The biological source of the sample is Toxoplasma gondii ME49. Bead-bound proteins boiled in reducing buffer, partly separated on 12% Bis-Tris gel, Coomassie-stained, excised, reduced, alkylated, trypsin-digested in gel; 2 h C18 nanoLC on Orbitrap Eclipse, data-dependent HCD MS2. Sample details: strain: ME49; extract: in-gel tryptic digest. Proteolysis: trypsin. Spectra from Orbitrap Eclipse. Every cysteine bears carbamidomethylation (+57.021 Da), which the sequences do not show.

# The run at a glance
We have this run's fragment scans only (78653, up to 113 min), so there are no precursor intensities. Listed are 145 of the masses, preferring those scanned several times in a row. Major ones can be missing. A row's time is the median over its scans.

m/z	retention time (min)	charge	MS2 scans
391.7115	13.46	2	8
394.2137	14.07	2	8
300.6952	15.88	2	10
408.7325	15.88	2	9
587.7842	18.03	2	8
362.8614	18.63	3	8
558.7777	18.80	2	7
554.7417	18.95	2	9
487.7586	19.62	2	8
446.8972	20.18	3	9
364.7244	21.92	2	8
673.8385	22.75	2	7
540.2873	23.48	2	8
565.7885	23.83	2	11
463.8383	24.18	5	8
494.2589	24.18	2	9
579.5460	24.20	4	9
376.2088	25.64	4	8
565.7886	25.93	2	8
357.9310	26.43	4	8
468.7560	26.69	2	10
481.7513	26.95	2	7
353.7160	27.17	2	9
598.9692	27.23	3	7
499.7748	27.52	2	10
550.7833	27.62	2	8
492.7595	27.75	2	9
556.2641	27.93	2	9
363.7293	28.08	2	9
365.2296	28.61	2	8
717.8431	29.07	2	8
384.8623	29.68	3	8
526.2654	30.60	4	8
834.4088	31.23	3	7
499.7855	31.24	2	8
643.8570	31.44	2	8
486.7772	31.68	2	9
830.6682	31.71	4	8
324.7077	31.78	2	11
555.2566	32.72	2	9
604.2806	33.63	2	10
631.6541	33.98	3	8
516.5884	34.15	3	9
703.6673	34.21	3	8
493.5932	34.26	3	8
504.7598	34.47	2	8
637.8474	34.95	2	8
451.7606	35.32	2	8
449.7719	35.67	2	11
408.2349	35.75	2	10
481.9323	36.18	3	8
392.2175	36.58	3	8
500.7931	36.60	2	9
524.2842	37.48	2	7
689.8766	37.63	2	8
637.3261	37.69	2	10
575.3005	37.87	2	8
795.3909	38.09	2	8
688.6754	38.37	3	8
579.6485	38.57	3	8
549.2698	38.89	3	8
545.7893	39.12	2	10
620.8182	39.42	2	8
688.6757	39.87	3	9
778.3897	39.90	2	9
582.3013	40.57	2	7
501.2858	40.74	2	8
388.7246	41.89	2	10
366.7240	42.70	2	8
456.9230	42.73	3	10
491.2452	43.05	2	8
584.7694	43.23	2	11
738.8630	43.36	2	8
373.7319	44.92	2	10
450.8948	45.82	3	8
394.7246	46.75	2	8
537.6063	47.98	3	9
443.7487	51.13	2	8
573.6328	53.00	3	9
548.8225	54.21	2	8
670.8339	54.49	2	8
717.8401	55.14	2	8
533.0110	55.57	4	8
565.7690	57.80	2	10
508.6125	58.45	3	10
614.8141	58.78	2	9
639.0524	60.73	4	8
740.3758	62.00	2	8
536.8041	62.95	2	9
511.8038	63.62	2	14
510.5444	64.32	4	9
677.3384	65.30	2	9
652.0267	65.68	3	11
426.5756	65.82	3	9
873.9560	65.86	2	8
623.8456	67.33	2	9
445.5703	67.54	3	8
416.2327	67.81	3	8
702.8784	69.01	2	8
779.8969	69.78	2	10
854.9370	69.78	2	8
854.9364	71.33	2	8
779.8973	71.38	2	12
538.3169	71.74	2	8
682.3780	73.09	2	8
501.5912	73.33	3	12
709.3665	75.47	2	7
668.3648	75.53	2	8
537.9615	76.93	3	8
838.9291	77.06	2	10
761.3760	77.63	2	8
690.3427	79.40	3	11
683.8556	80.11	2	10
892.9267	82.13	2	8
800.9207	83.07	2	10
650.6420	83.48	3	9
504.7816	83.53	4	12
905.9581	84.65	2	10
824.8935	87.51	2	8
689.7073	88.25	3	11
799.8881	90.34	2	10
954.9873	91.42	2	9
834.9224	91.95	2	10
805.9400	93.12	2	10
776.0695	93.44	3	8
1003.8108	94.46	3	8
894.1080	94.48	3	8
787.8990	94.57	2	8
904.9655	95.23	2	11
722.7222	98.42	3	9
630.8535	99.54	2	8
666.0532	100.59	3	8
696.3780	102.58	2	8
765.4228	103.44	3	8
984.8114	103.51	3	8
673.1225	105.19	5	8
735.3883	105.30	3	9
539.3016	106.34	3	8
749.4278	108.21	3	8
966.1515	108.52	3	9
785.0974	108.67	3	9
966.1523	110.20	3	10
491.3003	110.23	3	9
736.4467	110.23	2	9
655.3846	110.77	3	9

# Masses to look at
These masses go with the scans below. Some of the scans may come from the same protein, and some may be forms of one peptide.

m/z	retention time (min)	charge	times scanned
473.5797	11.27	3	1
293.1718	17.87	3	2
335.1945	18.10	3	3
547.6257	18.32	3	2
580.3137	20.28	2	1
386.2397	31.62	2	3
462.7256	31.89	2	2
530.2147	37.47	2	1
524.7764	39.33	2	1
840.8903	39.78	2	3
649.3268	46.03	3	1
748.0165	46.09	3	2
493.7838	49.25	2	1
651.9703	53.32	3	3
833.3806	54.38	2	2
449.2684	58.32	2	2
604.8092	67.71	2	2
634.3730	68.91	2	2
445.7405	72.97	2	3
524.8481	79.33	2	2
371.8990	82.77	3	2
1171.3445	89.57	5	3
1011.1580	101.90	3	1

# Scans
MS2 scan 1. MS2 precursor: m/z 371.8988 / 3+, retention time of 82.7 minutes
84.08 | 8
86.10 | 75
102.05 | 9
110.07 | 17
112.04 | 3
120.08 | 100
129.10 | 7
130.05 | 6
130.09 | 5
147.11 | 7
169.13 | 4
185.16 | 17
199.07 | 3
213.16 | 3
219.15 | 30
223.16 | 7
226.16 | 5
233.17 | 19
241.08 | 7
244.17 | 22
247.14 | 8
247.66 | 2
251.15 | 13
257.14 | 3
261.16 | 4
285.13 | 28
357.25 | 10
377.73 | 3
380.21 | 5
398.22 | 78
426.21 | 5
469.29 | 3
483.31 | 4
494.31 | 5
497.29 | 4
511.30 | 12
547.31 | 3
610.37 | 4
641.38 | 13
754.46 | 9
What each peak is: 147.11 y1, 244.17 y2, 357.25 y3, 494.31 y4, 247.66 y4++, 641.38 y5, 754.46 y6, 377.73 y6++, 261.16 b2, 129.10 y1-H2O, 130.09 y1-NH3, 226.16 y2-H2O, 233.17 a2, 185.16 VI-CO internal, 213.16 VI internal, 219.15 FV-CO internal, 223.16 HL-CO internal, 247.14 FV internal, 251.15 HL internal, 257.14 FH-CO internal, 285.13 FH internal, 398.22 IFH internal, 497.29 VIFH internal, 511.30 IFHL internal, 84.08 imm K-NH3, 86.10 imm L/I, 110.07 imm H, 120.08 imm F
Rank 1: LFVIFHLPK [99%]

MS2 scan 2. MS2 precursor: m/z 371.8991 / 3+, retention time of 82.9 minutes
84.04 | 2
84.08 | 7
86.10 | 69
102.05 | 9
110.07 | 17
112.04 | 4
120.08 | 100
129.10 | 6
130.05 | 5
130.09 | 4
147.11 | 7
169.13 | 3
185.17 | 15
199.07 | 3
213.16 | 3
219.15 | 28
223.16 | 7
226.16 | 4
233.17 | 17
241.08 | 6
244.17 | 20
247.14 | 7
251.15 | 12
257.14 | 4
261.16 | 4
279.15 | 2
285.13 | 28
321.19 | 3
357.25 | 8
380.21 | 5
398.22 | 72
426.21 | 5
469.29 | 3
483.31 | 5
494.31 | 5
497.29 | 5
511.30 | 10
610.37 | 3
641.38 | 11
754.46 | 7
Same precursor as scan 1 and at about the same time. Recurring here: that scan's b2, y1, y2, y3, y4, y5 and y6.
What each peak is: 147.11 y1, 244.17 y2, 357.25 y3, 494.31 y4, 641.38 y5, 321.19 y5++, 754.46 y6, 261.16 b2, 129.10 y1-H2O, 130.09 y1-NH3, 226.16 y2-H2O, 233.17 a2, 185.17 VI-CO internal, 213.16 VI internal, 219.15 FV-CO internal, 223.16 HL-CO internal, 247.14 FV internal, 251.15 HL internal, 257.14 FH-CO internal, 285.13 FH internal, 398.22 IFH internal, 497.29 VIFH internal, 511.30 IFHL internal, 84.08 imm K-NH3, 86.10 imm L/I, 110.07 imm H, 120.08 imm F
Rank 1: LFVIFHLPK [99%]

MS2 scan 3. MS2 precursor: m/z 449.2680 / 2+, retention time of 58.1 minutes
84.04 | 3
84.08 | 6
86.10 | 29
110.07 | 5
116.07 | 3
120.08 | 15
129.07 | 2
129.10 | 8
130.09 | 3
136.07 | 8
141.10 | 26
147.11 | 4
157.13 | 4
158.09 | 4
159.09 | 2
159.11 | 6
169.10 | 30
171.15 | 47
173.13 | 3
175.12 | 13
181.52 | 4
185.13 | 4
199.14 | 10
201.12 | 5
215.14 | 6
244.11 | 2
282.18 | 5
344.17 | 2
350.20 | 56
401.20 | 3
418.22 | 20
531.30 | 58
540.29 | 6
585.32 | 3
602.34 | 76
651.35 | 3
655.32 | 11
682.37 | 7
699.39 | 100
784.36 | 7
What each peak is: 175.12 y1, 418.22 y3, 531.30 y4, 602.34 y5, 699.39 y6, 350.20 y6++, 199.14 b2, 158.09 y1-NH3, 344.17 y2-NH3, 401.20 y3-NH3, 585.32 y5-NH3, 682.37 y6-NH3, 171.15 a2, 141.10 PA-CO internal, 157.13 AL-CO internal, 169.10 PA internal, 185.13 AL internal, 244.11 GW internal, 282.18 PAL internal, 86.10 imm L/I, 159.09 imm W
Rank 1: VVPALGWR [99%]

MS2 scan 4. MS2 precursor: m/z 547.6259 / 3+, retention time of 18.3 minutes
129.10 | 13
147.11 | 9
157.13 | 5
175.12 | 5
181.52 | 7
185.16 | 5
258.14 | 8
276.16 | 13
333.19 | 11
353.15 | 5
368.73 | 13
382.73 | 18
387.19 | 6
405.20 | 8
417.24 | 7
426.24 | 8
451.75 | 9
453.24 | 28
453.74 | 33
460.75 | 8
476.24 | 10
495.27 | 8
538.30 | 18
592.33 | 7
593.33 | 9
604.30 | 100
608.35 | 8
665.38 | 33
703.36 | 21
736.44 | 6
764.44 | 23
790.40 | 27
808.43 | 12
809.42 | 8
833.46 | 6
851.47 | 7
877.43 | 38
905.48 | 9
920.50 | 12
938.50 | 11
What each peak is: 147.11 y1, 276.16 y2, 405.20 y3, 476.24 y4, 604.30 y6, 703.36 y7, 790.40 y8, 877.43 y9, 495.27 b5, 608.35 b6, 665.38 b7, 333.19 b7++, 764.44 b8, 382.73 b8++, 851.47 b9, 426.24 b9++, 938.50 b10, 129.10 y1-H2O, 258.14 y2-H2O, 387.19 y3-H2O, 833.46 b9-H2O, 417.24 b9-H2O++, 920.50 b10-H2O, 460.75 b10-H2O++
Rank 1: KSHAALGVSSVGAAEEK [99%]

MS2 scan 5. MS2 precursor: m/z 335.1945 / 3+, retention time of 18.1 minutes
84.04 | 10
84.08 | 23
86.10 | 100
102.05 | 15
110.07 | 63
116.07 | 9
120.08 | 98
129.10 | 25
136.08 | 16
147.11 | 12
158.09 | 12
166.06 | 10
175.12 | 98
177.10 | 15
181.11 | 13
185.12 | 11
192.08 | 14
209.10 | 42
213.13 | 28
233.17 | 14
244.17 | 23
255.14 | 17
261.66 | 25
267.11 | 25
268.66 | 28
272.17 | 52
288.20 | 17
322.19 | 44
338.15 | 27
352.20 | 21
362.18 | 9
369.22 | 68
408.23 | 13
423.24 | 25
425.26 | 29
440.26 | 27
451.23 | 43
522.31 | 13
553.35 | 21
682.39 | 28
What each peak is: 175.12 y1, 272.17 y2, 369.22 y3, 185.12 y3++, 440.26 y4, 553.35 y5, 682.39 y6, 322.19 b3, 451.23 b4, 158.09 y1-NH3, 255.14 y2-NH3, 352.20 y3-NH3, 423.24 y4-NH3, 268.66 y5-NH3++, 181.11 AH-CO internal, 209.10 AH internal, 267.11 HE internal, 338.15 AHE internal, 84.04 imm E-H2O, 86.10 imm L/I, 102.05 imm E, 110.07 imm H
Rank 1: LAHEIAPPR [99%]

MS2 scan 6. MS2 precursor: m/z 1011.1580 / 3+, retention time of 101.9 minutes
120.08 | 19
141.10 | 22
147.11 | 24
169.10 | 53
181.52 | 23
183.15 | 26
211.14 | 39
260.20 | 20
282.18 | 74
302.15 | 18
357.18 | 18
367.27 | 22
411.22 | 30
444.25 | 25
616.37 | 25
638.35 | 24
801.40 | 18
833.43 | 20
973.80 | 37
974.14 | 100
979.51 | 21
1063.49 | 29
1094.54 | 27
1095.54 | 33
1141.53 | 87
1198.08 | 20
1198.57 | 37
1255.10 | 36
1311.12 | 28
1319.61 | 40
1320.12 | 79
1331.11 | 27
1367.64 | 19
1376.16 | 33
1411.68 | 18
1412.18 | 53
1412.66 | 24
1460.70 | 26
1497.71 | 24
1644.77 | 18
What each peak is: 147.11 y1, 260.20 y2, 616.37 y5, 979.51 y8, 1094.54 y9, 1367.64 y11, 211.14 b2, 282.18 b3, 638.35 b6, 183.15 a2, 357.18 IEN internal, 411.22 PAIE internal, 120.08 imm F, 1095.54 y9 isotope
Rank 1: IPAIENLGVTQDHFECIDFTDNELLK [90%]

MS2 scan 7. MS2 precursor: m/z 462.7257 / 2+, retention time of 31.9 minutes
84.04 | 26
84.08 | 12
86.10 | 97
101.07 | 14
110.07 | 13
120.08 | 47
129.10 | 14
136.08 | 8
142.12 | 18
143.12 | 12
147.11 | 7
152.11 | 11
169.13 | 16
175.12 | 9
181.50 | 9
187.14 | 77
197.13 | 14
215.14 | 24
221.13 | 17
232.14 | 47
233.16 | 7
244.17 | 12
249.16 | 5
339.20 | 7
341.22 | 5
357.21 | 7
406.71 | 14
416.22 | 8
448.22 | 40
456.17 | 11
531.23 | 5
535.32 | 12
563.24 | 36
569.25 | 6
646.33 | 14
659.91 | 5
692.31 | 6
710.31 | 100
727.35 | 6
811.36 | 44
What each peak is: 175.12 y1, 232.14 y2, 448.22 y4, 563.24 y5, 710.31 y6, 811.36 y7, 215.14 b2, 692.31 y6-H2O, 197.13 b2-H2O, 187.14 a2, 86.10 imm L/I, 120.08 imm F
Rank 1: LTFDTDGR [99%]

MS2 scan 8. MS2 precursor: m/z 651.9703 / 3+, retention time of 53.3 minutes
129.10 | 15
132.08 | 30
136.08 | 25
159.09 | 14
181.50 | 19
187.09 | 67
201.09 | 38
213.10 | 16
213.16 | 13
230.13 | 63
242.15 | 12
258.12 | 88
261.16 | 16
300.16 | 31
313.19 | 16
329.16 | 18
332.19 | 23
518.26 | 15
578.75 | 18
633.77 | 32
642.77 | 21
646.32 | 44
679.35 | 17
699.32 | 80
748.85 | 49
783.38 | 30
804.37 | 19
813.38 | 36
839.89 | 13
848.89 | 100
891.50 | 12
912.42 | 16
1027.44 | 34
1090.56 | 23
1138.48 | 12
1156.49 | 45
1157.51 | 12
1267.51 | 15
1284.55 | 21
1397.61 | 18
What each peak is: 261.16 y3, 332.19 y4, 518.26 y6, 646.32 y8, 783.38 y9, 912.42 y10, 1027.44 y11, 1156.49 y12, 578.75 y12++, 1284.55 y13, 642.77 y13++, 1397.61 y14, 699.32 y14++, 748.85 y15++, 813.38 y16++, 848.89 y17++, 258.12 b2, 329.16 b3, 129.10 y1-H2O, 1138.48 y12-H2O, 1267.51 y13-NH3, 633.77 y13-H2O++, 804.37 y16-H2O++, 839.89 y17-H2O++, 230.13 a2, 201.09 AE internal, 213.16 VL internal, 242.15 LQ internal, 300.16 AEV internal, 159.09 imm W
Rank 1: AWAEVLQEDEHGAGEAGGK [99%]

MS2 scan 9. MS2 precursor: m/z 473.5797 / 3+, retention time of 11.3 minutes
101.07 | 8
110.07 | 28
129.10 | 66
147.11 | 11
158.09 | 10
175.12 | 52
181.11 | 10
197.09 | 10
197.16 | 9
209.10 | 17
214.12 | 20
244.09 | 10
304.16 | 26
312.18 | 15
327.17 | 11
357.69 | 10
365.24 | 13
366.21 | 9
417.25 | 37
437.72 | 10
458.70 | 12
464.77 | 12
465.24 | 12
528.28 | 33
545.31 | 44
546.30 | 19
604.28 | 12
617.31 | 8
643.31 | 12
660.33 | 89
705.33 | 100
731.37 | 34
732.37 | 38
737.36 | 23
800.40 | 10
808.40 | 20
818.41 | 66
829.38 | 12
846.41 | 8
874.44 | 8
What each peak is: 175.12 y1, 304.16 y2, 417.25 y3, 545.31 y4, 660.33 y5, 731.37 y6, 818.41 y7, 129.10 b2++, 874.44 b8, 437.72 b8++, 158.09 y1-NH3, 528.28 y4-NH3, 643.31 y5-NH3, 800.40 y7-H2O, 244.09 DQ internal, 101.07 imm Q
Rank 1: KKTDQSADQIER [99%]

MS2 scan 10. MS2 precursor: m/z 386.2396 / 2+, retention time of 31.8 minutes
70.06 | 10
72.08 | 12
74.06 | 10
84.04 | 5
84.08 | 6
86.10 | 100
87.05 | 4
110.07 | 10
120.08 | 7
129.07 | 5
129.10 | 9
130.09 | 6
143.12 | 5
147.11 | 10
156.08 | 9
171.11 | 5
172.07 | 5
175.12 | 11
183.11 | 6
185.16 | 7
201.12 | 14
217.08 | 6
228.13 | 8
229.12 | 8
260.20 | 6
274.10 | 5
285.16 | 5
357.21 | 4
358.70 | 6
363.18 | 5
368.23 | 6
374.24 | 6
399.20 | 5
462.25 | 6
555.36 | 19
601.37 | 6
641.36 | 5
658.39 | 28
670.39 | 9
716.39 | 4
What each peak is: 147.11 y1, 260.20 y2, 374.24 y3, 601.37 y5, 658.39 y6, 171.11 b2, 285.16 b3, 129.10 y1-H2O, 130.09 y1-NH3, 357.21 y3-NH3, 641.36 y6-NH3, 143.12 a2, 172.07 GN internal, 228.13 NL internal, 399.20 GNLN internal, 84.08 imm K-NH3, 86.10 imm L/I, 87.05 imm N
Rank 1: LGNLNLK [99%]

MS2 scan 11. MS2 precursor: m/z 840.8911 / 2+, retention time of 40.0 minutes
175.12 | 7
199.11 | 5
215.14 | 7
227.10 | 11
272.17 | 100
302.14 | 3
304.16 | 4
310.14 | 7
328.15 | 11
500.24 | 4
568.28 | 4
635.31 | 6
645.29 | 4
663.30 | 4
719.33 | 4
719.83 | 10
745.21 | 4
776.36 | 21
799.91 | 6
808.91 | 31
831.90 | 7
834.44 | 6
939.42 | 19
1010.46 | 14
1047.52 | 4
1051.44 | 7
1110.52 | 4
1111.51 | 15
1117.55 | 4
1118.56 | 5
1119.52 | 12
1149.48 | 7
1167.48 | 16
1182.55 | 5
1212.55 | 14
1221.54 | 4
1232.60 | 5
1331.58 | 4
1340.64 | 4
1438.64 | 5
What each peak is: 175.12 y1, 272.17 y2, 719.33 y7, 776.36 y8, 939.42 y9, 1010.46 y10, 1111.51 y11, 1212.55 y12, 1438.64 y14, 719.83 y14++, 215.14 a2, 199.11 PE-CO internal, 227.10 PE internal, 310.14 PET-H2O internal, 328.15 PET internal
Rank 1: ELPETTAYGSSSADPR [99%]

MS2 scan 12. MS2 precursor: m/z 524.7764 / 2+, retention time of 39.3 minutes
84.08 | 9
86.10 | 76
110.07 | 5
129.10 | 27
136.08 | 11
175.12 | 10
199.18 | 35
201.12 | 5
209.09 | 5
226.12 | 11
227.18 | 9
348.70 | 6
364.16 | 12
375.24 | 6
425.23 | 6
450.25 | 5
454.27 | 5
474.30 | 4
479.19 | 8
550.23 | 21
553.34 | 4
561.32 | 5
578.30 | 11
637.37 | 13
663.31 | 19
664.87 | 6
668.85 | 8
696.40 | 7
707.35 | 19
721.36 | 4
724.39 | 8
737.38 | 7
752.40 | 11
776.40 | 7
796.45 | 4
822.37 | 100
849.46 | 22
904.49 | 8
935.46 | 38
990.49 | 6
What each peak is: 175.12 y1, 450.25 y3, 578.30 y4, 707.35 y5, 822.37 y6, 935.46 y7, 227.18 b2, 199.18 a2, 86.10 imm L/I
Rank 1: ILDEQQFR [99%]

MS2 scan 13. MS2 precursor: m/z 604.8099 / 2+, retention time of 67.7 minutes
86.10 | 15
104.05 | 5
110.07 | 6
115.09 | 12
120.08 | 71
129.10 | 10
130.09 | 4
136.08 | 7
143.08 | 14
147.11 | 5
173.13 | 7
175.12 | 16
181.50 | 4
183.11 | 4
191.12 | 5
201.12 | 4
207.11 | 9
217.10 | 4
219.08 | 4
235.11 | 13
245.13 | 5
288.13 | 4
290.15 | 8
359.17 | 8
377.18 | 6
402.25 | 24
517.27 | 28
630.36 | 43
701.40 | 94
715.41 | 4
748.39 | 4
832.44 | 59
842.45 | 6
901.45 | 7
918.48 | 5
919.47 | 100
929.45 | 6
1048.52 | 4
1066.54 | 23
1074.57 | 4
What each peak is: 175.12 y1, 402.25 y3, 517.27 y4, 630.36 y5, 701.40 y6, 832.44 y7, 919.47 y8, 1066.54 y9, 143.08 b2, 290.15 b3, 377.18 b4, 901.45 y8-H2O, 1048.52 y9-H2O, 359.17 b4-H2O, 115.09 a2, 207.11 FS-CO internal, 217.10 FS-H2O internal, 219.08 SM internal, 235.11 FS internal, 86.10 imm L/I, 104.05 imm M, 120.08 imm F
Rank 1: AAFSMALDQVR [99%]

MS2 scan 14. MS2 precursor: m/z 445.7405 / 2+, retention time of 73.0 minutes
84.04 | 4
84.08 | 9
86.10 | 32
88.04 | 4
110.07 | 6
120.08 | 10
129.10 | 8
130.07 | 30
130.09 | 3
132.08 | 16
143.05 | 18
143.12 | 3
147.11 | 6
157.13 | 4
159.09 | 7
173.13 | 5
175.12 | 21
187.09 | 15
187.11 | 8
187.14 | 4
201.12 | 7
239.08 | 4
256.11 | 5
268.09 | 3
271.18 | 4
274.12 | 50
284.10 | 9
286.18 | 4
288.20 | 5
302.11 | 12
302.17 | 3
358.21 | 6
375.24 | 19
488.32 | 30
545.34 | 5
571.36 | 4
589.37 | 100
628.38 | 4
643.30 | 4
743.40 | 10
What each peak is: 175.12 y1, 288.20 y2, 375.24 y3, 488.32 y4, 589.37 y5, 302.11 b2, 271.18 y2-NH3, 358.21 y3-NH3, 571.36 y5-H2O, 286.18 y5-H2O++, 284.10 b2-H2O, 88.04 a1, 274.12 a2, 173.13 LS-CO internal, 201.12 LS internal, 302.17 TLS internal, 86.10 imm L/I, 159.09 imm W
Rank 1: DWTLSLR [99%]

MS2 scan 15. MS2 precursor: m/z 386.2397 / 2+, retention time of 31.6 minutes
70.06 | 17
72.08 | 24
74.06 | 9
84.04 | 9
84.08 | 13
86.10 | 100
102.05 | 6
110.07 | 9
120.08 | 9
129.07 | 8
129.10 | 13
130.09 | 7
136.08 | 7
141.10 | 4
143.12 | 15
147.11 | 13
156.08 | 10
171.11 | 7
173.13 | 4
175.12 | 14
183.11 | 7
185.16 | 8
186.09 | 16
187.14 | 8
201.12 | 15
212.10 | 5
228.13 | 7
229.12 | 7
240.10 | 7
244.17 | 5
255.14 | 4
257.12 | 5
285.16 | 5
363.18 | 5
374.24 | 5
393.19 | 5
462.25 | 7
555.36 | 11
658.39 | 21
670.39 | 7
The same precursor as scan 10 and at about the same time. Shared peaks include scan 10's b2, b3, y1, y3 and y6.
What each peak is: 147.11 y1, 374.24 y3, 244.17 y4++, 658.39 y6, 171.11 b2, 285.16 b3, 129.10 y1-H2O, 130.09 y1-NH3, 143.12 a2, 84.08 imm K-NH3, 86.10 imm L/I
Rank 1: LGNLNLK [99%]

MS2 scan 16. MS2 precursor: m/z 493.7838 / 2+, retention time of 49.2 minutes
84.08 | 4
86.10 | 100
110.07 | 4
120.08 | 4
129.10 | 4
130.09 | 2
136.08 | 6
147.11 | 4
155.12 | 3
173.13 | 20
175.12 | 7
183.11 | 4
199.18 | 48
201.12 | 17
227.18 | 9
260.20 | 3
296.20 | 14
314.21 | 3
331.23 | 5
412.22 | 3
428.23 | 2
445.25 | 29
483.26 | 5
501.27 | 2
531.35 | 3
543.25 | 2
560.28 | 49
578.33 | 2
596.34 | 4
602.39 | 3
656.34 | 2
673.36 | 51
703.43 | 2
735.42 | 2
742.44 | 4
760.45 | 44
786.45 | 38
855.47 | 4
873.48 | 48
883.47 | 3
What each peak is: 175.12 y1, 445.25 y4, 560.28 y5, 673.36 y6, 786.45 y7, 873.48 y8, 201.12 b2, 314.21 b3, 428.23 y4-NH3, 543.25 y5-NH3, 656.34 y6-NH3, 855.47 y8-H2O, 183.11 b2-H2O, 296.20 b3-H2O, 173.13 a2, 199.18 LI-CO internal, 227.18 LI internal, 86.10 imm L/I
Rank 1: LSLIDNGVR [99%]

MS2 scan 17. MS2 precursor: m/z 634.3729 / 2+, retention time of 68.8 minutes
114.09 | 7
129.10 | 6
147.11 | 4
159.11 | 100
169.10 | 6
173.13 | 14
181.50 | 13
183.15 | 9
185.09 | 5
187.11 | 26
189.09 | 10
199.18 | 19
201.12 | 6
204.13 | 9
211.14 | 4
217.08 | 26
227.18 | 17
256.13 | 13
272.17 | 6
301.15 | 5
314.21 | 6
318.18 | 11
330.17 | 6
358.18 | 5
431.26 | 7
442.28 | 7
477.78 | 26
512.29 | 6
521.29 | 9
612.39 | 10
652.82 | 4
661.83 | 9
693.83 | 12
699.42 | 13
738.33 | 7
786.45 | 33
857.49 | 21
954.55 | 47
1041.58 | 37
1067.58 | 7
What each peak is: 272.17 y2, 442.28 y4, 612.39 y6, 699.42 y7, 786.45 y8, 857.49 y9, 954.55 y10, 477.78 y10++, 1041.58 y11, 521.29 y11++, 227.18 b2, 314.21 b3, 512.29 y11-H2O++, 199.18 a2, 169.10 PA internal, 173.13 LS-CO internal, 183.15 LP-CO internal, 185.09 SP internal, 201.12 LS internal, 211.14 LP internal, 256.13 SPA internal
Rank 1: LLSPASSGLGLPR [99%]

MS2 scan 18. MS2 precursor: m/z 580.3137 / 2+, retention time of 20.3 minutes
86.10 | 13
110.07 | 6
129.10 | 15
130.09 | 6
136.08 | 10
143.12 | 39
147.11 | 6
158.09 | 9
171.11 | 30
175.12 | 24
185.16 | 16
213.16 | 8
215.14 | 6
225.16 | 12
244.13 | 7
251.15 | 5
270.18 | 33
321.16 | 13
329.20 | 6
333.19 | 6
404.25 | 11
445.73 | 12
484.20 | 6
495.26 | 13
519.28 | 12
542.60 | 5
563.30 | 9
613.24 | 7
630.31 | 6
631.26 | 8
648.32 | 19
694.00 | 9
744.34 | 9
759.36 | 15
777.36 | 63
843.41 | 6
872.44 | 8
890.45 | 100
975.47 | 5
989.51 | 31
What each peak is: 147.11 y1, 404.25 y3, 519.28 y4, 648.32 y5, 777.36 y6, 890.45 y7, 445.73 y7++, 989.51 y8, 495.26 y8++, 171.11 b2, 270.18 b3, 129.10 y1-H2O, 130.09 y1-NH3, 630.31 y5-H2O, 759.36 y6-H2O, 872.44 y7-H2O, 143.12 a2, 185.16 LV-CO internal, 213.16 LV internal, 244.13 DK internal, 86.10 imm L/I
Rank 1: GLVLEEDKEK [99%]

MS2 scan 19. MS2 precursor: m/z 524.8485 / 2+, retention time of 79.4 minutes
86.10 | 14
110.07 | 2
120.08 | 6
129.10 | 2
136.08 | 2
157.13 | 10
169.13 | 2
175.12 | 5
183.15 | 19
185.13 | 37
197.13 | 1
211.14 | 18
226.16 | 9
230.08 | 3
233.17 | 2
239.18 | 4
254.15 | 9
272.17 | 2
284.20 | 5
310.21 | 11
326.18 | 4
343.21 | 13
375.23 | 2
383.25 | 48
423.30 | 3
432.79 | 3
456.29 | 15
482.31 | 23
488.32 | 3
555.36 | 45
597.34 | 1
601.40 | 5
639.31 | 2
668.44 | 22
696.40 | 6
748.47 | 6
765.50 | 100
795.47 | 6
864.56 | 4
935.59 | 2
What each peak is: 175.12 y1, 343.21 y3, 456.29 y4, 555.36 y5, 668.44 y6, 765.50 y7, 383.25 y7++, 864.56 y8, 432.79 y8++, 185.13 b2, 284.20 b3, 326.18 y3-NH3, 748.47 y7-NH3, 157.13 a2, 169.13 VP-CO internal, 183.15 PL-CO internal, 197.13 VP internal, 211.14 PL internal, 310.21 VPL internal, 423.30 PLVI internal, 86.10 imm L/I
Rank 1: LAVPLVIPAR [99%]

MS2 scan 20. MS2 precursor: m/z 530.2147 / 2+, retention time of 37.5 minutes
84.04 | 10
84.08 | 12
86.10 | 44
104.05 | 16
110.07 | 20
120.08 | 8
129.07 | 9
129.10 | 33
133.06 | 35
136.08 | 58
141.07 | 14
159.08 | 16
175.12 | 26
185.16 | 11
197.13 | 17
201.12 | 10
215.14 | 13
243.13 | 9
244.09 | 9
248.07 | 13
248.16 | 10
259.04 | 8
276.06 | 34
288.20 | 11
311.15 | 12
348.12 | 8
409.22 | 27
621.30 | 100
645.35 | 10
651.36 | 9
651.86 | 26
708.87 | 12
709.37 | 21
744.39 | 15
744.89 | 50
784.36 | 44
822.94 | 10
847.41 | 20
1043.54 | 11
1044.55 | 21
What each peak is: 175.12 y1, 409.22 y3, 621.30 y5, 311.15 y5++, 784.36 y6, 276.06 b2, 248.07 a2, 120.08 imm F, 136.08 imm Y
Rank 1: DCYPDSFR [98%]

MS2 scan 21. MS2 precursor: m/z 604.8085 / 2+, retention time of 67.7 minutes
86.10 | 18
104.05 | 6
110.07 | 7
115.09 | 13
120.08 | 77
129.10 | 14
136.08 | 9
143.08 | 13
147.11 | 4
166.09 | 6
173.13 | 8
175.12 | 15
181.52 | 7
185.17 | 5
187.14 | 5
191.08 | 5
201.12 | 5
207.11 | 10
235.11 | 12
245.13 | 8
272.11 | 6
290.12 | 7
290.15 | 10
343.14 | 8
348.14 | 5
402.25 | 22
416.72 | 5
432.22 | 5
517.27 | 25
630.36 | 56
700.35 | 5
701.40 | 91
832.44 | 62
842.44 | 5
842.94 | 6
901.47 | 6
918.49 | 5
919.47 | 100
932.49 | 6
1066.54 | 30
The same precursor as scan 13 and at about the same time. The peaks in common include that scan's y1, y3, y4, y5, y6, y7, y8 and y9.
What each peak is: 175.12 y1, 402.25 y3, 517.27 y4, 630.36 y5, 701.40 y6, 832.44 y7, 416.72 y7++, 919.47 y8, 1066.54 y9, 143.08 b2, 290.15 b3, 901.47 y8-H2O, 115.09 a2, 207.11 FS-CO internal, 235.11 FS internal, 272.11 SMA-H2O internal, 290.12 SMA internal, 86.10 imm L/I, 104.05 imm M, 120.08 imm F
Rank 1: AAFSMALDQVR [99%]

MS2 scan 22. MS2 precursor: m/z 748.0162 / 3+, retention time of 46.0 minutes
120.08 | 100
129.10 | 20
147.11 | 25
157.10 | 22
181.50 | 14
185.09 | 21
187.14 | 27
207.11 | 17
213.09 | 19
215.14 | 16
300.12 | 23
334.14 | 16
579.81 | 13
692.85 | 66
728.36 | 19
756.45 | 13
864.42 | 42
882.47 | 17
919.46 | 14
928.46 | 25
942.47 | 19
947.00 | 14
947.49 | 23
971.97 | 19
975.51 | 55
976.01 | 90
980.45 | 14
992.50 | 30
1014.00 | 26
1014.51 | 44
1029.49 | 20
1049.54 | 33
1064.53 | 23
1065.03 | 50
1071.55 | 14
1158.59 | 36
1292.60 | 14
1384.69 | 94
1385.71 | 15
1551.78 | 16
What each peak is: 147.11 y1, 756.45 y6, 1071.55 y9, 1158.59 y10, 579.81 y10++, 1384.69 y12, 692.85 y12++, 728.36 y13++, 864.42 y17++, 928.46 y19++, 971.97 y20++, 1029.49 y21++, 185.09 b2, 300.12 b3, 129.10 y1-H2O, 157.10 a2
Rank 1: SPDSGAGGSAAPESGEEGRWPLK [90%]

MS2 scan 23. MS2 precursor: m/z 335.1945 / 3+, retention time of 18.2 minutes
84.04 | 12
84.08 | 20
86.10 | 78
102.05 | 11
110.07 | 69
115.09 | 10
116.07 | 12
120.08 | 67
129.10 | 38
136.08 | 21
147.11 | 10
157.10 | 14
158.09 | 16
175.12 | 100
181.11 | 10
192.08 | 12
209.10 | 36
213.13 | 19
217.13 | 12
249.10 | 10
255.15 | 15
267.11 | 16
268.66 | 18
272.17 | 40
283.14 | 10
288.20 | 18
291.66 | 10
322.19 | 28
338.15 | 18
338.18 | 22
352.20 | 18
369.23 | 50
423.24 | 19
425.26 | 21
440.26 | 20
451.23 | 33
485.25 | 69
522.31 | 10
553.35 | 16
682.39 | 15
The same precursor as scan 5 and at about the same time. The peaks in common include that scan's b3, b4, y1, y2, y3, y4, y5 and y6.
What each peak is: 175.12 y1, 272.17 y2, 369.23 y3, 440.26 y4, 553.35 y5, 682.39 y6, 322.19 b3, 451.23 b4, 158.09 y1-NH3, 255.15 y2-NH3, 352.20 y3-NH3, 423.24 y4-NH3, 268.66 y5-NH3++, 181.11 AH-CO internal, 209.10 AH internal, 249.10 HE-H2O internal, 267.11 HE internal, 338.15 AHE internal, 84.04 imm E-H2O, 86.10 imm L/I, 102.05 imm E, 110.07 imm H
Rank 1: LAHEIAPPR [99%]

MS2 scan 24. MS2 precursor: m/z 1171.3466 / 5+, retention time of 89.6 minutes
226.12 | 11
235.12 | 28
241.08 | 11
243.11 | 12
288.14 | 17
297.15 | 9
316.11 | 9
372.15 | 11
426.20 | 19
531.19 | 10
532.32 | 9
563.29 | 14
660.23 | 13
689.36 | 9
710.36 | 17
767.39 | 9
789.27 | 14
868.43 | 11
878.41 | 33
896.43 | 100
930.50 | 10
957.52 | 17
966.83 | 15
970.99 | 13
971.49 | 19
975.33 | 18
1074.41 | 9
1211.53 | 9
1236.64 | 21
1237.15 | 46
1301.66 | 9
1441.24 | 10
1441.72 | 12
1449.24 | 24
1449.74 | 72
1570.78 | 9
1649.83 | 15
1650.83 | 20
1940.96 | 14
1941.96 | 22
What each peak is: none made
Rank 1: no peptide assigned

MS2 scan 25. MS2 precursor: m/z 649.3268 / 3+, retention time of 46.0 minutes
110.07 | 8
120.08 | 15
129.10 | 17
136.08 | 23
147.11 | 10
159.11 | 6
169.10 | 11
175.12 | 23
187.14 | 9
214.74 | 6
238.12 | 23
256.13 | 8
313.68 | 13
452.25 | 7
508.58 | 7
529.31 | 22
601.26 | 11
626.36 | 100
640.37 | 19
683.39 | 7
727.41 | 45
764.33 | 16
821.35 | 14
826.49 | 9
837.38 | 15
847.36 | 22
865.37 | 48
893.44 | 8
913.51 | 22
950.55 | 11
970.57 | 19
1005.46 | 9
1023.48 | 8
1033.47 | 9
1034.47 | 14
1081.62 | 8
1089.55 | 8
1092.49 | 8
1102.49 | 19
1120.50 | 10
What each peak is: 175.12 y1, 529.31 y5, 626.36 y6, 313.68 y6++, 727.41 y7, 826.49 y8, 913.51 y9, 1081.62 y11, 601.26 b5, 764.33 b6, 865.37 b7, 1033.47 b9, 1120.50 b10, 847.36 b7-H2O, 1102.49 b10-H2O, 837.38 a7, 169.10 PA internal, 238.12 PAS-H2O internal, 256.13 PAS internal, 452.25 PPSAV internal, 136.08 imm Y
Rank 1: ERDEAYTPASVTPPSAVR [99%]

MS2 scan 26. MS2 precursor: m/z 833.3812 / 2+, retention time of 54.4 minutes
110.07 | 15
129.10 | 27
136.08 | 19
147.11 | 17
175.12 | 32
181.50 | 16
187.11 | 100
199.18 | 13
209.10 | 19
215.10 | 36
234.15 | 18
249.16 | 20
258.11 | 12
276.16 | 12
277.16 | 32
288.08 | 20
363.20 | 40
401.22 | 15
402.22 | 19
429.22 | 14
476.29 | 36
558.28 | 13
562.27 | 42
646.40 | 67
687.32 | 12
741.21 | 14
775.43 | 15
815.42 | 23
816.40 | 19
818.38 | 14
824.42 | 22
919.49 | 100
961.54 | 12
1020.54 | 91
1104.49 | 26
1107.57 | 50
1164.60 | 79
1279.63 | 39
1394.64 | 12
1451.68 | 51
What each peak is: 175.12 y1, 276.16 y2, 363.20 y3, 476.29 y4, 646.40 y6, 775.43 y7, 919.49 y9, 1020.54 y10, 1107.57 y11, 1164.60 y12, 1279.63 y13, 1394.64 y14, 1451.68 y15, 215.10 b2, 815.42 y8-NH3, 187.11 a2, 288.08 GDD internal
Rank 1: DVGDDGSTSGEGLLSTR [99%]

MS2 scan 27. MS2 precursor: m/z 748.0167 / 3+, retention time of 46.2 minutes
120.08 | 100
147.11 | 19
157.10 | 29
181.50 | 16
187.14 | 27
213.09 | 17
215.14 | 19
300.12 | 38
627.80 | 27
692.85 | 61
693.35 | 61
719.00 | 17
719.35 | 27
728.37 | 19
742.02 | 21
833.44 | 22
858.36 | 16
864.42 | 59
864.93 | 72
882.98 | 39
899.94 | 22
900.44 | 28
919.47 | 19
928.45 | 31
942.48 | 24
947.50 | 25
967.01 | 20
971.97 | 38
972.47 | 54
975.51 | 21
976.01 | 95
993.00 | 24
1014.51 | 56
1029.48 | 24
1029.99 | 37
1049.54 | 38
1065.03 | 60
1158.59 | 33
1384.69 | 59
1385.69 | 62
Same precursor as scan 22 and at about the same time. Shared peaks include scan 22's y10, y12, y12++, y13++, y17++, y19++, y20++ and y21++.
What each peak is: 147.11 y1, 1158.59 y10, 1384.69 y12, 692.85 y12++, 728.37 y13++, 864.42 y17++, 899.94 y18++, 928.45 y19++, 971.97 y20++, 1029.48 y21++, 719.00 y22+++, 300.12 b3, 858.36 b11, 157.10 a2, 742.02 p-H2O+++, 693.35 y12++ isotope, 864.93 y17++ isotope, 900.44 y18++ isotope, 972.47 y20++ isotope, 1029.99 y21++ isotope, 1385.69 y12 isotope
Rank 1: SPDSGAGGSAAPESGEEGRWPLK [90%]

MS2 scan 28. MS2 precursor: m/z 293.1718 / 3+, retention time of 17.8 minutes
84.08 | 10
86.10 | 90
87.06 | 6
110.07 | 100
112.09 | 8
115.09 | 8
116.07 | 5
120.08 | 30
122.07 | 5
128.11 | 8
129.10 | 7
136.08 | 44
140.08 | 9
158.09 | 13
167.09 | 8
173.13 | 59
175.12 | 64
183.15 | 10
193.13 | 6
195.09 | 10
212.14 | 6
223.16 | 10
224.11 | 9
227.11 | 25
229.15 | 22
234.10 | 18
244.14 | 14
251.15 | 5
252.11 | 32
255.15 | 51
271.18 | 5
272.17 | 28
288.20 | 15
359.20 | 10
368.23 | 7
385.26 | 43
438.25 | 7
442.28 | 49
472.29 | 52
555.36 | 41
What each peak is: 175.12 y1, 272.17 y2, 385.26 y3, 193.13 y3++, 442.28 y4, 555.36 y5, 255.15 y2-NH3, 368.23 y3-NH3, 158.09 a3, 167.09 GH-CO internal, 195.09 GH internal, 223.16 HL-CO internal, 251.15 HL internal, 252.11 GGH internal, 86.10 imm L/I, 110.07 imm H, 112.09 imm R-NH3
Rank 1: AGGHLGIPR [99%]

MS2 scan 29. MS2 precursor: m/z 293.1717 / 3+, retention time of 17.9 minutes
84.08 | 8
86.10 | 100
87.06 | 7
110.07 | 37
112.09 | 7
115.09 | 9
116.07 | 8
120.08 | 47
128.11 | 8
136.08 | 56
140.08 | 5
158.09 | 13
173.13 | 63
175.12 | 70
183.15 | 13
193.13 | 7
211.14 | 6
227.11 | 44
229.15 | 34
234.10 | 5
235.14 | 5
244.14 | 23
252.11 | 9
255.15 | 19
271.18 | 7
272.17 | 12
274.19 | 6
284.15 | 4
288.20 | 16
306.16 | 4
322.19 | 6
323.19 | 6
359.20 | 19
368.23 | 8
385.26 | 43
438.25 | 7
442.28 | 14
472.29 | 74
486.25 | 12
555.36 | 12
Same precursor as scan 28 and at about the same time. Recurring here: that scan's y1, y2, y3, y3++, y4 and y5.
What each peak is: 175.12 y1, 272.17 y2, 385.26 y3, 193.13 y3++, 442.28 y4, 555.36 y5, 255.15 y2-NH3, 368.23 y3-NH3, 158.09 a3, 252.11 GGH internal, 86.10 imm L/I, 110.07 imm H, 112.09 imm R-NH3
Rank 1: AGGHLGIPR [99%]

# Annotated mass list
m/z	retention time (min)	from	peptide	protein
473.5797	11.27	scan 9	KKTDQSADQIER	Small nuclear ribonucleoprotein polypeptide A', putative (A0A125YG92)
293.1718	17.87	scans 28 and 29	AGGHLGIPR	Na+/H+ exchanger NHE1 (S8F167)
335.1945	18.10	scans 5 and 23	LAHEIAPPR	Small nuclear ribonucleoprotein polypeptide A', putative (A0A125YG92)
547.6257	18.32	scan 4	KSHAALGVSSVGAAEEK	Small nuclear ribonucleoprotein polypeptide A', putative (A0A125YG92)
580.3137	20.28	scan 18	GLVLEEDKEK	Na+/H+ exchanger NHE1 (S8F167)
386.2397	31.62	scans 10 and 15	LGNLNLK	Na+/H+ exchanger NHE1 (S8F167)
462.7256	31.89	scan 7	LTFDTDGR	Na+/H+ exchanger NHE1 (S8F167)
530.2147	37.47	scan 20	DCYPDSFR	Na+/H+ exchanger NHE1 (S8F167)
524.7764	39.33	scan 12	ILDEQQFR	Na+/H+ exchanger NHE1 (S8F167)
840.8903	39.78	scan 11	ELPETTAYGSSSADPR	Na+/H+ exchanger NHE1 (S8F167)
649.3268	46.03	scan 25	ERDEAYTPASVTPPSAVR	Na+/H+ exchanger NHE1 (S8F167)
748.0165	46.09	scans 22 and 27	SPDSGAGGSAAPESGEEGRWPLK	Na+/H+ exchanger NHE1 (S8F167)
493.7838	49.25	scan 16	LSLIDNGVR	Small nuclear ribonucleoprotein polypeptide A', putative (A0A125YG92)
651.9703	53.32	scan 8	AWAEVLQEDEHGAGEAGGK	Na+/H+ exchanger NHE1 (S8F167)
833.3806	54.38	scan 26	DVGDDGSTSGEGLLSTR	Na+/H+ exchanger NHE1 (S8F167)
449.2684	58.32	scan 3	VVPALGWR	Na+/H+ exchanger NHE1 (S8F167)
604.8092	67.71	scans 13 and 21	AAFSMALDQVR	Na+/H+ exchanger NHE1 (S8F167)
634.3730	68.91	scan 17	LLSPASSGLGLPR	Na+/H+ exchanger NHE1 (S8F167)
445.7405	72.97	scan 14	DWTLSLR	Small nuclear ribonucleoprotein polypeptide A', putative (A0A125YG92)
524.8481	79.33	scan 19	LAVPLVIPAR	Na+/H+ exchanger NHE1 (S8F167)
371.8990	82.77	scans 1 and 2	LFVIFHLPK	Small nuclear ribonucleoprotein polypeptide A', putative (A0A125YG92)
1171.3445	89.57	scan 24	unlabelled	-
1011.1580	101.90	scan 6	IPAIENLGVTQDHFECIDFTDNELLK	Small nuclear ribonucleoprotein polypeptide A', putative (A0A125YG92)

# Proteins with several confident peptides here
- Scans 1, 2, 4, 5, 6, 9, 14, 16 and 23: 7 peptides of Small nuclear ribonucleoprotein polypeptide A', putative (TGME49_229210, A0A125YG92). These scans cover residues 20-26, 30-55, 117-125, 132-140 and 169-206 of its 254 residues.
- Scans 3, 7, 8, 10, 11, 12, 13, 15, 17, 18, 19, 20, 21, 22, 25, 26, 27, 28 and 29: 15 peptides of Na+/H+ exchanger NHE1 (TGME49_259200, S8F167). These scans cover residues 858-865, 870-876, 954-964, 976-1004, 1309-1316, 1416-1425, 1451-1467, 1601-1641, 1662-1670, 1919-1937, 2053-2060, 2086-2095 and 2099-2106 of its 2288 residues.